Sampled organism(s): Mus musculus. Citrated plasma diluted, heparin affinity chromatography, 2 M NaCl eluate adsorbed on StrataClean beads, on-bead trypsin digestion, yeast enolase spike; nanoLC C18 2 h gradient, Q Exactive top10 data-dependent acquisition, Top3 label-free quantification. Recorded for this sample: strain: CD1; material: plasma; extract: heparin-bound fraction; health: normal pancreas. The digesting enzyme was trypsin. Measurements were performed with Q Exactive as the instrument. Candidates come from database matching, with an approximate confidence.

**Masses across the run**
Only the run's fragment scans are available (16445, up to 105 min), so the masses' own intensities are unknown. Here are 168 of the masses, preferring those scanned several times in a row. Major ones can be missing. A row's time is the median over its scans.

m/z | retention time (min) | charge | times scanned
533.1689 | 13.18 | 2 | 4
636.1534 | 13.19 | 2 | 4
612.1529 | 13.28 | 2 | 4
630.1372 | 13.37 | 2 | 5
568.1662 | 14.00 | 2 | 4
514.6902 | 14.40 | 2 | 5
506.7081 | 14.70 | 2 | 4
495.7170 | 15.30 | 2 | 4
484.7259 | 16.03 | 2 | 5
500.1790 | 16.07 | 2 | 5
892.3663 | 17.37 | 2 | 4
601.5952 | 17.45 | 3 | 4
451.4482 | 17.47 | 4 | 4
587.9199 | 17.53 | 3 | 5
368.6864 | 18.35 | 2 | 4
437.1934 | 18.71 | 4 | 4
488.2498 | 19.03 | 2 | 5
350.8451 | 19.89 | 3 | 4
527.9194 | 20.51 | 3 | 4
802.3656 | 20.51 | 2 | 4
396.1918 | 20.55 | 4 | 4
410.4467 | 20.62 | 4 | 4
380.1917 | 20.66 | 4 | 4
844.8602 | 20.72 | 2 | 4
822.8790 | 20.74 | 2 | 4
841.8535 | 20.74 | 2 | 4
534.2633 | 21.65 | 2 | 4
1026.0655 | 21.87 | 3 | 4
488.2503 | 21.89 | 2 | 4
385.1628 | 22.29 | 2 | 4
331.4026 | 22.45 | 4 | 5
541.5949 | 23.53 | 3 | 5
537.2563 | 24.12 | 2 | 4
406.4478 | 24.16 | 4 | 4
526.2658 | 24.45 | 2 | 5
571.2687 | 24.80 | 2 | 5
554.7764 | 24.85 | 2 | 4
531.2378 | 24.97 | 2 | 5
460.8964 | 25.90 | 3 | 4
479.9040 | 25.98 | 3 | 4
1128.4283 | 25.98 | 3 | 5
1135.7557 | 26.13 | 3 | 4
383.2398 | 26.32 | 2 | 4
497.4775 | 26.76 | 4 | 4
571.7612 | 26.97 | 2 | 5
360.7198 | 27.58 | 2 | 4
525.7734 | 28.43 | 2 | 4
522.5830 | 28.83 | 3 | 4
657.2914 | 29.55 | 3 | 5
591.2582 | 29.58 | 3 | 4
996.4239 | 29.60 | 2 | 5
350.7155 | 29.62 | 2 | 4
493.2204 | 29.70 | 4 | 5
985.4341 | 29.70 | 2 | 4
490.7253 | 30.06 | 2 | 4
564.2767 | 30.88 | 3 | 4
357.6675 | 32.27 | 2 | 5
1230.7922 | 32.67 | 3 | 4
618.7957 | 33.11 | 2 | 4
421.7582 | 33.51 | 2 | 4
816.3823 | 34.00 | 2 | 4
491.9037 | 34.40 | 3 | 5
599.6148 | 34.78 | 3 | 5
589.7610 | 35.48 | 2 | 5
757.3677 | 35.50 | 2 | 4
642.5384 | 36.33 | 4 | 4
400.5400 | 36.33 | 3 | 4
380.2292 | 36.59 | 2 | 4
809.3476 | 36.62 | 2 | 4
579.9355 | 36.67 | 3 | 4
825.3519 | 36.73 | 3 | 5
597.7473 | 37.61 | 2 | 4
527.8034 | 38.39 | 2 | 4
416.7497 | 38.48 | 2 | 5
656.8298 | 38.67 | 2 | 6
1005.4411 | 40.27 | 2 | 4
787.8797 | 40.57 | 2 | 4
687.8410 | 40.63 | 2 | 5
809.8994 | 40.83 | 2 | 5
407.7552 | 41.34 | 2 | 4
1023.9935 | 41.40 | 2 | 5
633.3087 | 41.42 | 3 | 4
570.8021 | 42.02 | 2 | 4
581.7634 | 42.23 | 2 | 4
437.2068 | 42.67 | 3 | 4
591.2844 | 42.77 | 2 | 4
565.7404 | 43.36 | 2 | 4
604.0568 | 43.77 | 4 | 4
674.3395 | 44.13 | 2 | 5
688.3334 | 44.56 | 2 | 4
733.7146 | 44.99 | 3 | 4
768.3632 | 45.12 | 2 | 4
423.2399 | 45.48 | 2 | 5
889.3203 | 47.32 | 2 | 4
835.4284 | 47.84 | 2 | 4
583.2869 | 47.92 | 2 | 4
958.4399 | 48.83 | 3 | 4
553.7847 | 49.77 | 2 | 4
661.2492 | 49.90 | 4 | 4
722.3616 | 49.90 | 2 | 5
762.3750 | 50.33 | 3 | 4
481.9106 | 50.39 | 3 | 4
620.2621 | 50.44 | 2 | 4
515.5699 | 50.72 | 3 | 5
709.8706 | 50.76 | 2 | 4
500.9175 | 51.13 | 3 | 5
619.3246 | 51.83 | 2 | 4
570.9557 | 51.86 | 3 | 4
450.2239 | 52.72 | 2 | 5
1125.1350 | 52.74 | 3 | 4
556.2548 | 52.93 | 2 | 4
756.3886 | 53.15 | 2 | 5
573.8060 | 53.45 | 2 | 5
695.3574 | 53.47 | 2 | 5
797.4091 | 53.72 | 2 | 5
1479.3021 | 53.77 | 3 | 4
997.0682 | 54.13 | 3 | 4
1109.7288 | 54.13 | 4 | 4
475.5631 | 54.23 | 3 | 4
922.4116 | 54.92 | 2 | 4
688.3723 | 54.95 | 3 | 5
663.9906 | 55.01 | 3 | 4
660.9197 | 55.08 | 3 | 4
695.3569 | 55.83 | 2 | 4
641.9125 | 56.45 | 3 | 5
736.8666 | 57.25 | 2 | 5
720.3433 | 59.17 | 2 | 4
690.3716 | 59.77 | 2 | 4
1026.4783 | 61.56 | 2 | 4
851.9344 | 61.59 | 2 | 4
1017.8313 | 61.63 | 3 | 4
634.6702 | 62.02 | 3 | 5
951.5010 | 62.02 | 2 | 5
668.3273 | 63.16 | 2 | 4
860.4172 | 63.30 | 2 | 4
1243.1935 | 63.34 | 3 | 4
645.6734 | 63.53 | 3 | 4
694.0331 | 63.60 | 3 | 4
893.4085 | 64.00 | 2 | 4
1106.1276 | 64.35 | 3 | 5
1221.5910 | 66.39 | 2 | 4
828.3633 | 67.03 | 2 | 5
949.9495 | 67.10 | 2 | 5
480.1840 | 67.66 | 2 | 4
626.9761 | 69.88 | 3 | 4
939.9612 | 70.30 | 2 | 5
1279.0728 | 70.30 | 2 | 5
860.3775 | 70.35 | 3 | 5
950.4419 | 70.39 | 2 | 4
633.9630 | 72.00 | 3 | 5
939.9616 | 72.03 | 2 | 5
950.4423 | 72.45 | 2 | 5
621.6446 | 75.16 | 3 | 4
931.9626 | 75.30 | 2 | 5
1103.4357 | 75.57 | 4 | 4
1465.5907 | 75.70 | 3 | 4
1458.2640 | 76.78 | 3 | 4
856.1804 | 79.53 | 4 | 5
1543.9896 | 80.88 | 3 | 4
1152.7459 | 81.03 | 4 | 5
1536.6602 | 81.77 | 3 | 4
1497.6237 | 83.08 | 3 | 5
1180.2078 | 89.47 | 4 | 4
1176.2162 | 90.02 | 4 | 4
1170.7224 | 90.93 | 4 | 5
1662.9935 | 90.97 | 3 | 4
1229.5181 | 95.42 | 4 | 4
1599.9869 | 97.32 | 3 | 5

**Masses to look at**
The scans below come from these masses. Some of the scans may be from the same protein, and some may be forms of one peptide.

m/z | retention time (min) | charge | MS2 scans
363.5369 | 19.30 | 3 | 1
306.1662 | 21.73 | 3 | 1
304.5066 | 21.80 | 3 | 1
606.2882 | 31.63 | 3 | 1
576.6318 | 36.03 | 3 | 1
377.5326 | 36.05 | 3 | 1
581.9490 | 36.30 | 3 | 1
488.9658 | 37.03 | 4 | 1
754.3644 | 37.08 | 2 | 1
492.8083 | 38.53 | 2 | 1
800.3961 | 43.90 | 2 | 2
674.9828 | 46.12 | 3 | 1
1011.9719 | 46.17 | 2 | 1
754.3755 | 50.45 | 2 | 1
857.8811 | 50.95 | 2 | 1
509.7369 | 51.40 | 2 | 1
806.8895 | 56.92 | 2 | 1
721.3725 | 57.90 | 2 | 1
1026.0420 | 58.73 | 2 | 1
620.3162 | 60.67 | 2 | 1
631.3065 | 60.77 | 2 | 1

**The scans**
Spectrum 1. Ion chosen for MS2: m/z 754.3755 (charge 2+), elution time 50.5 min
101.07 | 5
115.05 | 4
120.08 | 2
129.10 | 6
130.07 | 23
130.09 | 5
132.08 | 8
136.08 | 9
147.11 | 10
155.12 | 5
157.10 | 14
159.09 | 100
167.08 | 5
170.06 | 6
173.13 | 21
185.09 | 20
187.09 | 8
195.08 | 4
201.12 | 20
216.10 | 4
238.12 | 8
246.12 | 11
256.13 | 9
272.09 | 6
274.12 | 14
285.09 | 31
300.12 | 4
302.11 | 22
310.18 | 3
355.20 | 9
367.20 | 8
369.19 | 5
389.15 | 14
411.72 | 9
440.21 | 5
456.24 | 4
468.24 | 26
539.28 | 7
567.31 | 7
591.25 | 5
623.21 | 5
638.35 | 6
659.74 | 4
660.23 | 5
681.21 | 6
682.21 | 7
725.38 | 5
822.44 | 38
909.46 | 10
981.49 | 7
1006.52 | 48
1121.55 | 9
Peak assignments:
y1	147.11
y2	310.18
y3	367.20
y4	468.24
y5	567.31
y6	638.35
y7	725.38
y8	822.44
y8(2+)	411.72
y9	909.46
y10	1006.52
y11	1121.55
b2	201.12
y1-18	129.10
y1-17	130.09
b3-18	369.19
a2	173.13
int(PS-28)	157.10
int(PS-18)	167.08
int(PS)	185.09
int(PSA-18)	238.12
int(SW-28)	246.12
int(PSA)	256.13
int(SW)	274.12
int(DPS)	300.12
int(WD)	302.11
int(PSAV)	355.20
int(SWD)	389.15
int(PSPSA)	440.21
int(PSAVT)	456.24
int(PSPSAV)	539.28
immonium Y	136.08
immonium W	159.09
Assignment: LSWDPSPSAVTGYK
Estimated probability: 99%
Source protein: Collagen alpha-1(XII) chain (Col12a1, Q60847)

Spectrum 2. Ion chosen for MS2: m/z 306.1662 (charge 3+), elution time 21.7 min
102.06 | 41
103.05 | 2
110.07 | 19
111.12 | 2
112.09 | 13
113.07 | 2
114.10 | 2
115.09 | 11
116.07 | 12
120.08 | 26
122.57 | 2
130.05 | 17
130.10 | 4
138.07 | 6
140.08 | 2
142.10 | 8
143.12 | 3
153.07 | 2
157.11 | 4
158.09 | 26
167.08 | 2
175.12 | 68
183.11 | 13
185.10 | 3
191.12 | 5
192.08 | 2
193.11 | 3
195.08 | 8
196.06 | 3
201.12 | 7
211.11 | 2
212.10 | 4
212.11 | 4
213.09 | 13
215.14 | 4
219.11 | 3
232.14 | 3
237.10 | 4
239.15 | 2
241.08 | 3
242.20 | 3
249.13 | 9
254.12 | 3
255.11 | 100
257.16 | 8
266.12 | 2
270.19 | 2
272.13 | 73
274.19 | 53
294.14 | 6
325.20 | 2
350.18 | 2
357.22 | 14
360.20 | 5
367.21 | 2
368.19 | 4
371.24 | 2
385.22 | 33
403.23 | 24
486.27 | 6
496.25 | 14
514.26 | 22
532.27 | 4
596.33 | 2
Peak assignments:
y1	175.12
y2	274.19
y3	403.23
y4	532.27
b2	272.13
b3	385.22
b3(2+)	193.11
b4	514.26
y1-18	157.11
y1-17	158.09
y2-17	257.16
b2-18	254.12
b2-17	255.11
b3-18	367.21
b3-17	368.19
b4-18	496.25
a3	357.22
a4	486.27
int(RL-28)	242.20
int(RL)	270.19
immonium E	102.06
immonium R-17	112.09
Assignment: DRLEEVR
Estimated probability: 98%
Source protein: Apolipoprotein E (Apoe, P08226)

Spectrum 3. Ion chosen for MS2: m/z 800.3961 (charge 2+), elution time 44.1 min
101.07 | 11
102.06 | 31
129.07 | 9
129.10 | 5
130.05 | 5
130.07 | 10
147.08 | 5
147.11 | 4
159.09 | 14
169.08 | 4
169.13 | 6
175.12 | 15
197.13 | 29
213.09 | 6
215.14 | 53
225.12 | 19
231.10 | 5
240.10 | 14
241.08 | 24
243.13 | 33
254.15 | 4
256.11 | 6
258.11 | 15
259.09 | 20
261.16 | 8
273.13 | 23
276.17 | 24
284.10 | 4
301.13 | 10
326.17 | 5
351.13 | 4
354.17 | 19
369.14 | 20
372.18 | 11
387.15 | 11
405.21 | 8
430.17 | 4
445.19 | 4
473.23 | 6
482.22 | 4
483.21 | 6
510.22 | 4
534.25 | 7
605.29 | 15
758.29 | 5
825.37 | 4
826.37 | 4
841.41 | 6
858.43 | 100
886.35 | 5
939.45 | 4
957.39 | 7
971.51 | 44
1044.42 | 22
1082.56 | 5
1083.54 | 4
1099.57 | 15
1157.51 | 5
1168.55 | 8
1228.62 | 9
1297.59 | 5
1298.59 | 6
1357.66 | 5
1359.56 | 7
Peak assignments:
y1	175.12
y2	276.17
y3	405.21
y4	534.25
y5	605.29
y8	858.43
y9	971.51
y10	1099.57
y11	1228.62
y12	1357.66
b2	243.13
b3	372.18
y8-17	841.41
y10-17	1082.56
b2-18	225.12
b3-18	354.17
b4-18	483.21
a1	102.06
a2	215.14
int(PV-28)	169.13
int(PV)	197.13
int(ET-18)	213.09
int(ET)	231.10
int(EQ-18)	240.10
int(EE-18)	241.08
int(GPV)	254.15
int(EQ)	258.11
int(EE)	259.09
int(EEQ-18)	369.14
int(EEQ)	387.15
immonium Q	101.07
Assignment: ELEEQLGPVAEETR
Estimated probability: 99%
Source protein: Apolipoprotein E (Apoe, P08226)
Apparently also in the isolation window: LESDISAQMEYC[Carbamidomethyl]R [z=2] - b4 445.19, y5 758.29, y6 886.35, y7 957.39, y8 1044.42, y9 1157.51, y11 1359.56

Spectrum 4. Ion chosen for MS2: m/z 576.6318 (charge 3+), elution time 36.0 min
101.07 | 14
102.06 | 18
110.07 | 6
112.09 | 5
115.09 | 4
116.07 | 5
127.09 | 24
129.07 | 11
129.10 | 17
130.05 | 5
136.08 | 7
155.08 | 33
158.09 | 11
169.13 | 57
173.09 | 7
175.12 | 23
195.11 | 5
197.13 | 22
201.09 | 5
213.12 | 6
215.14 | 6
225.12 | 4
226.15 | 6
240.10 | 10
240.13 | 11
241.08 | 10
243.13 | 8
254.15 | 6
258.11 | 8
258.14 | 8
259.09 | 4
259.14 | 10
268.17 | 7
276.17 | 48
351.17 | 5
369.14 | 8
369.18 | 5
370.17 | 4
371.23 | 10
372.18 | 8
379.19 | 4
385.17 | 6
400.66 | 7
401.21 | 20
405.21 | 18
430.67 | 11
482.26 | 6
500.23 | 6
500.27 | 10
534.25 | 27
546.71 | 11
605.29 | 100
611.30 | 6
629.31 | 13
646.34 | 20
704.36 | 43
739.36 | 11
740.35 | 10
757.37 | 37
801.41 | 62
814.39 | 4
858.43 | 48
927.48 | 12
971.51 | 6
Against scan 3, the neutral mass is about 128.10 Da heavier. The peaks in common include that scan's y1, y2, y3, y4, y5, y8 and y9. Moved by the same mass: that scan's b2 to 371.23 (b3 here), b3 to 500.27 (b4 here).
Peak assignments:
y1	175.12
y2	276.17
y3	405.21
y4	534.25
y5	605.29
y6	704.36
y7	801.41
y7(2+)	401.21
y8	858.43
y9	971.51
b2	258.14
b3	371.23
b4	500.27
b5	629.31
b6	757.37
b6(2+)	379.19
b8	927.48
y1-17	158.09
y2-17	259.14
b2-18	240.13
b4-18	482.26
b5-18	611.30
b6-18	739.36
b6-17	740.35
int(GP-28)	127.09
int(GP)	155.08
int(PV-28)	169.13
int(AE-28)	173.09
int(PV)	197.13
int(AE)	201.09
int(EL-28)	215.14
int(EL-18)	225.12
int(EQ-18)	240.10
int(EE-18)	241.08
int(EL)	243.13
int(GPV)	254.15
int(EQ)	258.11
int(EE)	259.09
int(LGP)	268.17
int(ELE)	372.18
int(LEEQ)	500.23
immonium Q	101.07
immonium E	102.06
immonium R-17	112.09
Assignment: KELEEQLGPVAEETR
Estimated probability: 99%
Source protein: Apolipoprotein E (Apoe, P08226)

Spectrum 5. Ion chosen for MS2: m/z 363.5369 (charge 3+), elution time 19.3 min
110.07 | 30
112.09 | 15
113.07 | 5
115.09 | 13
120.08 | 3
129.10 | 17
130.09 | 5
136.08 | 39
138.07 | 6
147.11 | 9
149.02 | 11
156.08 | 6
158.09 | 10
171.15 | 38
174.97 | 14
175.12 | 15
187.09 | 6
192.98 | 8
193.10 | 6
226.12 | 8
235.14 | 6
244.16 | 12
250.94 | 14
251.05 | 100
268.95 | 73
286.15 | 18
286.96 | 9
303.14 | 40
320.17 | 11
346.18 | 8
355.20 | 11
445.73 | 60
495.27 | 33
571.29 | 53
Peak assignments:
y1	175.12
y4	346.18
y6	571.29
y6(2+)	286.15
y8(2+)	445.73
y9(2+)	495.27
y1-17	158.09
a2	171.15
immonium R-17	112.09
immonium Y	136.08
Assignment: VVYRPQGGGR
Estimated probability: 90%
Source protein: Collagen alpha-1(XII) chain (Col12a1, Q60847)

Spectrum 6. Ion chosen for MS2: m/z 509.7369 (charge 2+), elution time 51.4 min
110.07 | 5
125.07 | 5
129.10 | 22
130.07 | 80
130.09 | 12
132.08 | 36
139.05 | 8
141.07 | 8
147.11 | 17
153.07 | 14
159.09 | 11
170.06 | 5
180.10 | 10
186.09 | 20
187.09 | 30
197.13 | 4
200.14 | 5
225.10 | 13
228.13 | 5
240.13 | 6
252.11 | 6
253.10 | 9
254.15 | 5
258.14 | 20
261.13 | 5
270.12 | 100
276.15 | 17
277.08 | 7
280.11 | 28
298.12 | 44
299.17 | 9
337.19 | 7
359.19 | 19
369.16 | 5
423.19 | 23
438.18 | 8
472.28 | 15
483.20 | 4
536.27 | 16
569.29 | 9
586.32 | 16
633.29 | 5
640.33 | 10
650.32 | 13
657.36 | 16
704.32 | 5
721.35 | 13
Peak assignments:
y1	147.11
y2	276.15
y3	423.19
y4	536.27
y5	650.32
y6	721.35
b2	298.12
b3	369.16
b4	483.20
y1-18	129.10
y1-17	130.09
y2-18	258.14
y3-64	359.19
y4-64	472.28
y5-64	586.32
y5-17	633.29
y6-64	657.36
y6-17	704.32
b2-18	280.11
a2	270.12
int(AN)	186.09
int(NL-28)	200.14
int(NL)	228.13
int(LM[Oxidation])	261.13
int(M[Oxidation]E)	277.08
int(ANL)	299.17
immonium W	159.09
Assignment: [Gln->pyro-Glu]-QWANLM[Oxidation]EK
Estimated probability: 99%
Source protein: Apolipoprotein E (Apoe, P08226)

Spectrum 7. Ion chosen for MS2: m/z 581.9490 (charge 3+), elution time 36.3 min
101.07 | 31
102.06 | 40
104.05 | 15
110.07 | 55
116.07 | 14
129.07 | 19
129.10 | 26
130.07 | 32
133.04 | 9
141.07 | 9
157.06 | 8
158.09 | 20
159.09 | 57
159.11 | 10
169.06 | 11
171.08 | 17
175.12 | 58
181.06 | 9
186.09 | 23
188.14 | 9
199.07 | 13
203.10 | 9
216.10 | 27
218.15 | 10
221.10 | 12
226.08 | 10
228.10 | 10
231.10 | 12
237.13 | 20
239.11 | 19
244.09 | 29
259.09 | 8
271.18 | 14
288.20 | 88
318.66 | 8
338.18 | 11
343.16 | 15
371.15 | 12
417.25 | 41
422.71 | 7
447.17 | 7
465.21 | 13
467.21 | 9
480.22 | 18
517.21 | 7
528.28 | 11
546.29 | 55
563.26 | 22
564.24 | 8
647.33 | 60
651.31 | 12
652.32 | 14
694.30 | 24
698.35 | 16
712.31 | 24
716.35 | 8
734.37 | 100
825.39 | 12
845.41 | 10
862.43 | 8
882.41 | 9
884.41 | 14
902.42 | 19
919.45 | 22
Peak assignments:
y1	175.12
y2	288.20
y3	417.25
y4	546.29
y5	647.33
y6	734.37
y7	862.43
y8	919.45
b2	244.09
b3	343.16
b4	480.22
b6	712.31
b7	825.39
b8	882.41
y1-17	158.09
y2-17	271.18
y4-18	528.28
y6-18	716.35
y7-17	845.41
y7-18(2+)	422.71
y8-17	902.42
b2-18	226.08
b5-18	563.26
b5-17	564.24
b6-18	694.30
a2	216.10
int(GQ)	186.09
int(TE-28)	203.10
int(HT-18)	221.10
int(TE)	231.10
int(VH)	237.13
int(HT)	239.11
int(EE)	259.09
int(VHT)	338.18
int(STEE)	447.17
immonium Q	101.07
immonium E	102.06
immonium M	104.05
immonium H	110.07
Assignment: NEVHTMLGQSTEEIR
Estimated probability: 99%
Source protein: Apolipoprotein E (Apoe, P08226)

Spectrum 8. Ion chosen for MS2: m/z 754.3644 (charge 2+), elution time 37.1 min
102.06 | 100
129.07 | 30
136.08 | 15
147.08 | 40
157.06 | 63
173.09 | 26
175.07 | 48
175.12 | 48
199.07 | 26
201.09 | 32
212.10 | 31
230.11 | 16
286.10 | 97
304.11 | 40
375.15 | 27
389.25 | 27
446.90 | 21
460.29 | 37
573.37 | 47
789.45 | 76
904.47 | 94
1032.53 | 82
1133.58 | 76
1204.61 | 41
Peak assignments:
y1	175.12
y3	389.25
y4	460.29
y5	573.37
y7	789.45
y8	904.47
y9	1032.53
y10	1133.58
y11	1204.61
b2	175.07
b3	304.11
b4	375.15
b2-18	157.06
b3-18	286.10
a2	147.08
int(AT)	173.09
int(EA)	201.09
int(TQ-18)	212.10
int(TQ)	230.11
immonium E	102.06
Assignment: SSEATQDSELATLR
Estimated probability: 99%
Source protein: Angiopoietin-related protein 6 (Angptl6, Q8R0Z6)

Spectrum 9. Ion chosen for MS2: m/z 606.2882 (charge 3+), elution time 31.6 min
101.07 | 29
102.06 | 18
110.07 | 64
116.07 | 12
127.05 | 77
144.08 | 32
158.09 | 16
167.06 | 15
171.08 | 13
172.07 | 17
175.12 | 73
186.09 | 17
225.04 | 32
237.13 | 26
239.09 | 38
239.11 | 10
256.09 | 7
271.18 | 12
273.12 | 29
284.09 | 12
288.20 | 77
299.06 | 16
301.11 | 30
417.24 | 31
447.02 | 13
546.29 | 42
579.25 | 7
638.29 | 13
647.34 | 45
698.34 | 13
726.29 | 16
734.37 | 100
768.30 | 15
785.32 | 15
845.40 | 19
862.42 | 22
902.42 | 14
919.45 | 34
Compared with scan 7, the neutral mass is about 73.02 Da heavier. Recurring here: scan 7's y1, y2, y3, y4, y5, y6, y7 and y8. Shifted by that mass: scan 7's b6 to 785.32.
Peak assignments:
y1	175.12
y2	288.20
y3	417.24
y4	546.29
y5	647.34
y6	734.37
y7	862.42
y8	919.45
b1	172.07
b2	301.11
b5	638.29
b6	785.32
y1-17	158.09
y2-17	271.18
y7-17	845.40
y8-17	902.42
b2-17	284.09
b6-17	768.30
a1	144.08
a2	273.12
int(GQ)	186.09
int(VH)	237.13
int(HT)	239.11
immonium Q	101.07
immonium E	102.06
immonium H	110.07
Assignment: [Carbamidomethyl]-NEVHTM[Oxidation]LGQSTEEIR
Estimated probability: 90%
Source protein: Apolipoprotein E (Apoe, P08226)

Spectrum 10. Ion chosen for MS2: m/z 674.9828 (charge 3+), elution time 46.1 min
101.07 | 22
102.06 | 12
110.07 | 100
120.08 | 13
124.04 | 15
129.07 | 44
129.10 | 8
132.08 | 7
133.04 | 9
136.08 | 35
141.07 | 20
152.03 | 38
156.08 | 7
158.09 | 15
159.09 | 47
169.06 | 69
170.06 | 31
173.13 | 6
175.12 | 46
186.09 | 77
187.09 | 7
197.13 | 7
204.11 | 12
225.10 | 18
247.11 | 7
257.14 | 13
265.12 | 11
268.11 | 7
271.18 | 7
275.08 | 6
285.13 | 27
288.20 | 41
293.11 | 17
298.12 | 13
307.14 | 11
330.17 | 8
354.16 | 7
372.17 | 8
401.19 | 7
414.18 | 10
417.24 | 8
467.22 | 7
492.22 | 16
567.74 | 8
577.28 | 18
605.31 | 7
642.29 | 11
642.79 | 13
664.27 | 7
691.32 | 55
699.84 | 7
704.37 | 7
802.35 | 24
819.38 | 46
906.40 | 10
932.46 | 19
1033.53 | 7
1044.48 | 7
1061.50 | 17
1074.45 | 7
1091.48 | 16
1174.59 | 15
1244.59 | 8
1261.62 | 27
Peak assignments:
y1	175.12
y2	288.20
y3	417.24
y4	577.28
y5	691.32
y6	819.38
y7	932.46
y8	1061.50
y9	1174.59
y10	1261.62
y11(2+)	699.84
b2	186.09
b9	1091.48
y2-17	271.18
y6-17	802.35
y6-18(2+)	401.19
y8-17	1044.48
y10-17	1244.59
b2-17	169.06
b9-17	1074.45
a2	158.09
int(HS)	225.10
int(FH-28)	257.14
int(YE-28)	265.12
int(NC[Carbamidomethyl])	275.08
int(FH)	285.13
int(YE)	293.11
int(SLE)	330.17
int(FHS-18)	354.16
int(FHS)	372.17
int(EFH)	414.18
int(HSLE)	467.22
immonium Q	101.07
immonium E	102.06
immonium H	110.07
immonium F	120.08
immonium C(cam)	133.04
immonium Y	136.08
Assignment: GQYEFHSLEIQNC[Carbamidomethyl]ELR
Estimated probability: 99%
Source protein: Lipopolysaccharide-binding protein (Lbp, Q61805)

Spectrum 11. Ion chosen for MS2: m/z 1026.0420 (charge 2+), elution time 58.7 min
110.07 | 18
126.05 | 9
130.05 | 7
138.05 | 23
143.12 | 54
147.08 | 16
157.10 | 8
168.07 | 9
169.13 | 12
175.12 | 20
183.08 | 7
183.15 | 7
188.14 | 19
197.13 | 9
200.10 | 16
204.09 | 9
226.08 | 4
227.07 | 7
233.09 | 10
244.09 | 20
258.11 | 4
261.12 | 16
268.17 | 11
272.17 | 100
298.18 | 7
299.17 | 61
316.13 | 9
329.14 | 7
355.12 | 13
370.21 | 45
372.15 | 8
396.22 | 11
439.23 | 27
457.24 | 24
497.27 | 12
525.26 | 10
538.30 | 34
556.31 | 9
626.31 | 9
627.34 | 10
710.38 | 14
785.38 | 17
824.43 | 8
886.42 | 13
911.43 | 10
Peak assignments:
y1	147.08
y2	261.12
y7	785.38
y8	886.42
b2	299.17
b3	370.21
b4	457.24
b5	556.31
b6	627.34
y1-17	130.05
y2-17	244.09
y3-18	372.15
b4-18	439.23
b5-18	538.30
b7-18	710.38
b8-18	824.43
a1	143.12
int(PV-28)	169.13
int(PV)	197.13
int(QA)	200.10
int(QE)	258.11
int(PVA)	268.17
int(TPV)	298.18
int(AQE)	329.14
int(PVAQ)	396.22
int(PVAQE)	525.26
Assignment: [Carbamidomethyl]-IQASVATNPIITPVAQENQ
Estimated probability: 75%
Source protein: Apolipoprotein E (Apoe, P08226), if the peptide is right

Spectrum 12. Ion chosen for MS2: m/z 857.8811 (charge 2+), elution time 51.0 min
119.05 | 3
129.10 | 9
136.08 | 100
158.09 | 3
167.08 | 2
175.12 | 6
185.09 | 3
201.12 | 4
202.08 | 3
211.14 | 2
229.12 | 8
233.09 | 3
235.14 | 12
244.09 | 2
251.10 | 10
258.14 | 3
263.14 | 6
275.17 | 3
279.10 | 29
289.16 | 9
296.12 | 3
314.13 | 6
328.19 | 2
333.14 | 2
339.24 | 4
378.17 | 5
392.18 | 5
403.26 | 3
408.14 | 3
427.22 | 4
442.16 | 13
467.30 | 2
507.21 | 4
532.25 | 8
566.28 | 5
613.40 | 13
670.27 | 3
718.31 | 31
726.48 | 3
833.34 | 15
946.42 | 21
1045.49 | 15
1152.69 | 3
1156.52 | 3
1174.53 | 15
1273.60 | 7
Peak assignments:
y1	175.12
y3	289.16
y5	532.25
y7	718.31
y8	833.34
y9	946.42
y10	1045.49
y11	1174.53
y12	1273.60
b2	279.10
b3	442.16
b5	670.27
y1-17	158.09
y11-18	1156.52
a2	251.10
int(VE-28)	201.12
int(VE)	229.12
int(YV-28)	235.14
int(EN)	244.09
int(YV)	263.14
int(VEV)	328.19
int(DYV)	378.17
int(YVE)	392.18
int(DYVE)	507.21
immonium Y	136.08
Assignment: YDYVEVIDGENEGGR
Estimated probability: 99%
Source protein: Neuropilin-1 (Nrp1, P97333)

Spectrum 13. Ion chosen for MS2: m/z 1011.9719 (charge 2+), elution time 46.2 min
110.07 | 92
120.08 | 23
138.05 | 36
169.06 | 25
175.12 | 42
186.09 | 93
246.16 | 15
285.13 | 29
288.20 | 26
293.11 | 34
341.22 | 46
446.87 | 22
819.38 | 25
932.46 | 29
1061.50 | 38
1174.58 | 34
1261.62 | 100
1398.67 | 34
Same neutral mass as scan 10, in a different charge state and at about the same time. Shared peaks include that scan's b2, y1, y2, y6, y7, y8, y9 and y10.
Peak assignments:
y1	175.12
y2	288.20
y6	819.38
y7	932.46
y8	1061.50
y9	1174.58
y10	1261.62
y11	1398.67
b2	186.09
b2-17	169.06
int(FH)	285.13
int(YE)	293.11
immonium H	110.07
immonium F	120.08
Assignment: GQYEFHSLEIQNC[Carbamidomethyl]ELR
Estimated probability: 99%
Source protein: Lipopolysaccharide-binding protein (Lbp, Q61805)

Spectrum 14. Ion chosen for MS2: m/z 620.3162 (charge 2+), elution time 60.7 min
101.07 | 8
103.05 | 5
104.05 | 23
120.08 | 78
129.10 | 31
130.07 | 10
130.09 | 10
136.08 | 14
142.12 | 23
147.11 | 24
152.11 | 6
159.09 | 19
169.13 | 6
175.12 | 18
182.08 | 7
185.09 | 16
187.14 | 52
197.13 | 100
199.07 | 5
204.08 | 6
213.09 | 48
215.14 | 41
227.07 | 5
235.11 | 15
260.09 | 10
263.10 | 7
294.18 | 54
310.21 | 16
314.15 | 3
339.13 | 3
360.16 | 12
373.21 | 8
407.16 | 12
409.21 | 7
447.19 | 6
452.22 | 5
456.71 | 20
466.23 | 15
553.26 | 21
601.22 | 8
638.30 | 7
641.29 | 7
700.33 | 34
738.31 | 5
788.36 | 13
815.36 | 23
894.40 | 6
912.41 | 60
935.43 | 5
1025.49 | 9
Peak assignments:
y1	147.11
y2	294.18
y3	409.21
y4	466.23
y5	553.26
y6	700.33
y7	815.36
y8	912.41
y8(2+)	456.71
y9	1025.49
b2	215.14
y1-18	129.10
y1-17	130.09
y8-18	894.40
b2-18	197.13
b3-18	310.21
a2	187.14
int(PD-28)	185.09
int(PD)	213.09
int(FS)	235.11
int(SGD)	260.09
int(DF)	263.10
int(PDF)	360.16
int(DFSG)	407.16
int(PDFS)	447.19
immonium F	120.08
Assignment: ITLPDFSGDFK
Estimated probability: 99%
Source protein: Lipopolysaccharide-binding protein (Lbp, Q61805)

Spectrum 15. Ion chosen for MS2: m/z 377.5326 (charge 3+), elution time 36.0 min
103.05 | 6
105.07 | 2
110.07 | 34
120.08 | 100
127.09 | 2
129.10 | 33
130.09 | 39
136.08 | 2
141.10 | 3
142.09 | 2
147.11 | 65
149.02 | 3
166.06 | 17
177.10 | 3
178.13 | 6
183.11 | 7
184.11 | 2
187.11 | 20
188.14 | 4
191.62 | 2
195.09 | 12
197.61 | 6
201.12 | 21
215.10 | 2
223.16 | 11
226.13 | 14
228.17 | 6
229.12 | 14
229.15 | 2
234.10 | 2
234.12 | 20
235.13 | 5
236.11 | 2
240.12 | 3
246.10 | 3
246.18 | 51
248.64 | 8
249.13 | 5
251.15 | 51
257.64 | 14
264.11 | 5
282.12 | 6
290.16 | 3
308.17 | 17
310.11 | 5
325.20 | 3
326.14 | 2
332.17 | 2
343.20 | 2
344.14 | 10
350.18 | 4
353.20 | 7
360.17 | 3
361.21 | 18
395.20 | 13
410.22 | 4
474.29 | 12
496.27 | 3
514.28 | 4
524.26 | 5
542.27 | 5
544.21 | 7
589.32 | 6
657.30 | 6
Peak assignments:
y1	147.11
y2	246.18
y3	361.21
y4	474.29
y5	589.32
b2	251.15
b3	308.17
b4	395.20
b5	542.27
b6	657.30
y1-18	129.10
y1-17	130.09
y2-18	228.17
y2-17	229.15
y3-18	343.20
b3-18	290.16
b5-18	524.26
a2	223.16
a5	514.28
int(DV-28)	187.11
int(HG)	195.09
int(DL-28)	201.12
int(DV)	215.10
int(DL)	229.12
int(HGS-18)	264.11
int(HGS)	282.12
int(DLD)	344.14
immonium H	110.07
immonium F	120.08
Assignment: LHGSFDLDVK
Estimated probability: 99%
Source protein: Lipopolysaccharide-binding protein (Lbp, Q61805)

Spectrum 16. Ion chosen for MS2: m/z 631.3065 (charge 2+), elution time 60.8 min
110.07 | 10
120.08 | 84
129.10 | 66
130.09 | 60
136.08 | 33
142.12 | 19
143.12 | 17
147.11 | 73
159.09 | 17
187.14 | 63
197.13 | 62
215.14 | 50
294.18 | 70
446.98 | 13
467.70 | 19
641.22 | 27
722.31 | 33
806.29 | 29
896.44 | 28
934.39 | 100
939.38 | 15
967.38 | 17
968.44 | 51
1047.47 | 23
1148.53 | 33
Against scan 14, this peptide measures about 21.98 Da heavier. Recurring here: that scan's b2, y1 and y2. Moved by the same mass, divided by the ion's charge: that scan's y6 to 722.31, y8 to 934.39, y8(2+) to 467.70, y9 to 1047.47.
Peak assignments:
y1	147.11
y2	294.18
y6	722.31
y8	934.39
y8(2+)	467.70
y9	1047.47
y10	1148.53
b2	215.14
b9	968.44
y1-18	129.10
y1-17	130.09
b2-18	197.13
a2	187.14
int(PDFSGD[Cation:Na])	641.22
immonium F	120.08
Assignment: ITLPDFSGDFK plus a sodium ion in place of a proton (+21.982 Da), site not determined
Estimated probability: 90%
Source protein: Lipopolysaccharide-binding protein (Lbp, Q61805)

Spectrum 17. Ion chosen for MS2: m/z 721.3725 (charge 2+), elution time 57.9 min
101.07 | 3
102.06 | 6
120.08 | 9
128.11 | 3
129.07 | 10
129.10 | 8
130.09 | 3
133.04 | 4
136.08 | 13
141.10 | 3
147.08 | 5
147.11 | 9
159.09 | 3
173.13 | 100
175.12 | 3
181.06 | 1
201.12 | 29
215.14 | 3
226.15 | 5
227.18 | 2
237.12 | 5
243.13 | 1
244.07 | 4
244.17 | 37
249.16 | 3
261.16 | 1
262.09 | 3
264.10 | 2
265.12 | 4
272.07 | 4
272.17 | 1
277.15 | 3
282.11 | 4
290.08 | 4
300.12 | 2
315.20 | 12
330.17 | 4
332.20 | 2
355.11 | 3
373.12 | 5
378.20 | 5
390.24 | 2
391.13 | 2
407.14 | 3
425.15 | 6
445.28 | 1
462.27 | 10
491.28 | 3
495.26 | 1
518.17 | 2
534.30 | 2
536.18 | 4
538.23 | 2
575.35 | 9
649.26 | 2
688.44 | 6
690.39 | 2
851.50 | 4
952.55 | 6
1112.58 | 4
Peak assignments:
y1	147.11
y2	244.17
y3	315.20
y4	462.27
y5	575.35
y6	688.44
y7	851.50
y8	952.55
y9	1112.58
b2	201.12
b3	330.17
y1-18	129.10
y1-17	130.09
y2-18	226.15
a2	173.13
int(LE-28)	215.14
int(II)	227.18
int(TY-28)	237.12
int(LE)	243.13
int(C[Carbamidomethyl]T-18)	244.07
int(YI-28)	249.16
int(IF)	261.16
int(C[Carbamidomethyl]T)	262.09
int(TY)	265.12
int(EC[Carbamidomethyl]-18)	272.07
int(YI)	277.15
int(EC[Carbamidomethyl])	290.08
int(IFA)	332.20
int(EC[Carbamidomethyl]T-18)	373.12
int(TYI)	378.20
int(YII)	390.24
int(EC[Carbamidomethyl]T)	391.13
int(C[Carbamidomethyl]TY-18)	407.14
int(C[Carbamidomethyl]TY)	425.15
int(IIFA)	445.28
int(TYII)	491.28
int(C[Carbamidomethyl]TYI)	538.23
immonium E	102.06
immonium F	120.08
immonium C(cam)	133.04
immonium Y	136.08
Assignment: SLEC[Carbamidomethyl]TYIIFAPK
Estimated probability: 99%
Source protein: Neuropilin-1 (Nrp1, P97333)

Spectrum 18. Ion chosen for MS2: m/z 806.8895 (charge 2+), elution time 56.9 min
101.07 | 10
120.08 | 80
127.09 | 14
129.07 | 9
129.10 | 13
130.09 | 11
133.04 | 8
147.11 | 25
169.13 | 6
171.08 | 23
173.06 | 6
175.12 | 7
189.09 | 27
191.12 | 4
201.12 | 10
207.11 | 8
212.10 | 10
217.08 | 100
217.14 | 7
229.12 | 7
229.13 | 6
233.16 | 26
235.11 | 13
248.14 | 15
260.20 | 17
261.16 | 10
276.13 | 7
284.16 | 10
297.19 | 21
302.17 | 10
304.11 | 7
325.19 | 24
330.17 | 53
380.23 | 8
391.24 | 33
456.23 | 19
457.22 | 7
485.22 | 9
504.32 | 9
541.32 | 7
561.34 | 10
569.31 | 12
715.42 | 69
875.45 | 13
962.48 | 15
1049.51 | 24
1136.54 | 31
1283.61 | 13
Peak assignments:
y1	147.11
y2	260.20
y3	391.24
y4	504.32
y5	561.34
y7	715.42
y8	875.45
y9	962.48
y10	1049.51
y11	1136.54
y12	1283.61
b2	217.08
b3	330.17
y1-18	129.10
y1-17	130.09
a2	189.09
a3	302.17
int(DL-28)	201.12
int(FS-28)	207.11
int(PGG)	212.10
int(DL)	229.12
int(LF-28)	233.16
int(FS)	235.11
int(LF)	261.16
int(PGGI)	325.19
int(PGGIM)	456.23
int(PGGIML)	569.31
immonium F	120.08
immonium C(cam)	133.04
Assignment: TDLFSSSC[Carbamidomethyl]PGGIMLK
Estimated probability: 99%
Source protein: Apolipoprotein M (Apom, Q9Z1R3)

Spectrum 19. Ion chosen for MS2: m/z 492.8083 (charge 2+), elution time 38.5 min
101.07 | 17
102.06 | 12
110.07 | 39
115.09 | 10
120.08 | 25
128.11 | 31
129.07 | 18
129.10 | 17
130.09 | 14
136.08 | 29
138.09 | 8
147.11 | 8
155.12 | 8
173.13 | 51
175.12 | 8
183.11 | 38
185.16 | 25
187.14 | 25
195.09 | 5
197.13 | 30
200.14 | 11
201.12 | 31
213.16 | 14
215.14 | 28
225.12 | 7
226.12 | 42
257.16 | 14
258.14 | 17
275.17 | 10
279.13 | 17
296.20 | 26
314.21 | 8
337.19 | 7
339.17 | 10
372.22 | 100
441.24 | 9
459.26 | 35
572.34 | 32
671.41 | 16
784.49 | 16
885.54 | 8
Peak assignments:
y1	147.11
y2	275.17
y3	372.22
y4	459.26
y5	572.34
y6	671.41
y7	784.49
y8	885.54
b2	201.12
b3	314.21
y1-18	129.10
y1-17	130.09
y2-18	257.16
y2-17	258.14
y4-18	441.24
b2-18	183.11
b3-18	296.20
a2	173.13
int(LV-28)	185.16
int(TL-28)	187.14
int(TL-18)	197.13
int(LV)	213.16
int(TL)	215.14
int(PQ)	226.12
immonium Q	101.07
Assignment: VTLVLSPQK
Estimated probability: 99%
Source protein: Angiopoietin-related protein 6 (Angptl6, Q8R0Z6)

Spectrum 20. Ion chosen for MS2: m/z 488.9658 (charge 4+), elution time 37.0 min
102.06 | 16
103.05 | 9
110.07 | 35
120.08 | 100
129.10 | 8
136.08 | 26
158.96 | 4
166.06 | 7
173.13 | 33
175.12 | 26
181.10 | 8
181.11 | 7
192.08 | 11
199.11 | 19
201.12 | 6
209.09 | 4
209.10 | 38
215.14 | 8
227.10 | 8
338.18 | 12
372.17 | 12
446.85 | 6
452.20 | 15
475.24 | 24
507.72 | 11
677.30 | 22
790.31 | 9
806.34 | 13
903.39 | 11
Peak assignments:
y1	175.12
y2	338.18
y3	475.24
y5	677.30
y6	806.34
y7	903.39
y7(2+)	452.20
b2	209.10
b3	372.17
y8-18(2+)	507.72
b7-18	790.31
a2	181.11
int(SL-28)	173.13
int(EP-28)	199.11
int(SL)	201.12
int(EP-18)	209.09
int(EP)	227.10
immonium E	102.06
immonium H	110.07
immonium F	120.08
immonium Y	136.08
Assignment: AHYDSFSLEPESDHYR
Estimated probability: 99%
Source protein: Angiopoietin-related protein 6 (Angptl6, Q8R0Z6)

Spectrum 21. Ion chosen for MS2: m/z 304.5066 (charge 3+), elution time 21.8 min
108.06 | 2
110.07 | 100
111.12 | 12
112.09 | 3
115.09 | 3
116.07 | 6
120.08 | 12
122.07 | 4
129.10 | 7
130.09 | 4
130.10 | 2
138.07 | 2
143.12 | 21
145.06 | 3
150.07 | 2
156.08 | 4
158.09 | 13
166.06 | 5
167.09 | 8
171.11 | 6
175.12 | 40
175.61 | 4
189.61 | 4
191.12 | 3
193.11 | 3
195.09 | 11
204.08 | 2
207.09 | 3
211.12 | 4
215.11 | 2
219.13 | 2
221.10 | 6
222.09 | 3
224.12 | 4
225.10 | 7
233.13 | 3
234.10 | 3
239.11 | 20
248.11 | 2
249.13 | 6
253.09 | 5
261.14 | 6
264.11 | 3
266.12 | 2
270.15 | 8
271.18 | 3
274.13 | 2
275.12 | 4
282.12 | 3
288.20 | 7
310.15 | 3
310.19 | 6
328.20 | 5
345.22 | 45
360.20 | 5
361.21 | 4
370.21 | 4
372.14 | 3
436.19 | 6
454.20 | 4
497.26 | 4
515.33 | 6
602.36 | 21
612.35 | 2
Peak assignments:
y1	175.12
y2	288.20
y3	345.22
y5	515.33
y6	602.36
y7(2+)	370.21
b3	310.15
b5	454.20
y1-17	158.09
y2-17	271.18
y3-17	328.20
y7-18(2+)	361.21
b5-18	436.19
int(GL-28)	143.12
int(SG)	145.06
int(GL)	171.11
int(HS-18)	207.09
int(TH-28)	211.12
int(TH-18)	221.10
int(HS)	225.10
int(TH)	239.11
int(HSG-18)	264.11
int(HSG)	282.12
immonium H	110.07
immonium R-17	112.09
Assignment: ATHSGLGLR
Estimated probability: 99%
Source protein: Neuropilin-1 (Nrp1, P97333)

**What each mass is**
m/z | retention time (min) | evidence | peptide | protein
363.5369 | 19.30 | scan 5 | VVYRPQGGGR | Col12a1
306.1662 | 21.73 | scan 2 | DRLEEVR | Apoe
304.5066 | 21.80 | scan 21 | ATHSGLGLR | Nrp1
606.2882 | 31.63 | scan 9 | [Carbamidomethyl]-NEVHTM[Oxidation]LGQSTEEIR | Apoe
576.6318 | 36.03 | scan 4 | KELEEQLGPVAEETR | Apoe
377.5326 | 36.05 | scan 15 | LHGSFDLDVK | Lbp
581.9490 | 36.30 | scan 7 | NEVHTMLGQSTEEIR | Apoe
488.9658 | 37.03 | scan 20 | AHYDSFSLEPESDHYR | Angptl6
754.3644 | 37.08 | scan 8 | SSEATQDSELATLR | Angptl6
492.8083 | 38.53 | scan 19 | VTLVLSPQK | Angptl6
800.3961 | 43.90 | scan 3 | ELEEQLGPVAEETR | Apoe
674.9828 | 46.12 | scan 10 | GQYEFHSLEIQNC[Carbamidomethyl]ELR | Lbp
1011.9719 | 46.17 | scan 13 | GQYEFHSLEIQNC[Carbamidomethyl]ELR | Lbp
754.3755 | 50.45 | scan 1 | LSWDPSPSAVTGYK | Col12a1
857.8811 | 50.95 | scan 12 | YDYVEVIDGENEGGR | Nrp1
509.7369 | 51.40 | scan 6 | [Gln->pyro-Glu]-QWANLM[Oxidation]EK | Apoe
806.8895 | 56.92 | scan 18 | TDLFSSSC[Carbamidomethyl]PGGIMLK | Apom
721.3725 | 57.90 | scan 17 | SLEC[Carbamidomethyl]TYIIFAPK | Nrp1
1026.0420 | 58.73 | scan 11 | [Carbamidomethyl]-IQASVATNPIITPVAQENQ (uncertain) | Apoe, if the peptide is right
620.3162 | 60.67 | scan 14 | ITLPDFSGDFK | Lbp
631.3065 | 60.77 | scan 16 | ITLPDFSGDFK with a sodium ion in place of a proton (+21.982 Da) (unlocalised) | Lbp

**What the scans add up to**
- Scans 1 and 5: 2 peptides of Collagen alpha-1(XII) chain (Col12a1, Q60847). These scans cover residues 352-365 and 1028-1037 of its 3120 residues.
- Scans 2, 3, 4, 6, 7 and 9: 5 peptides of Apolipoprotein E (Apoe, P08226). These scans cover residues 86-100, 130-144, 237-243 and 285-292 of its 311 residues. Scan 11 may belong here too.
- Scans 8, 19 and 20: 3 peptides of Angiopoietin-related protein 6 (Angptl6, Q8R0Z6). These scans cover residues 29-37, 45-58 and 346-361 of its 457 residues.
- Scans 10, 13, 14, 15 and 16: 3 peptides of Lipopolysaccharide-binding protein (Lbp, Q61805). These scans cover residues 57-67, 74-89 and 125-134 of its 481 residues.
- Scans 12, 17 and 21: 3 peptides of Neuropilin-1 (Nrp1, P97333). These scans cover residues 84-98, 170-181 and 569-577 of its 923 residues.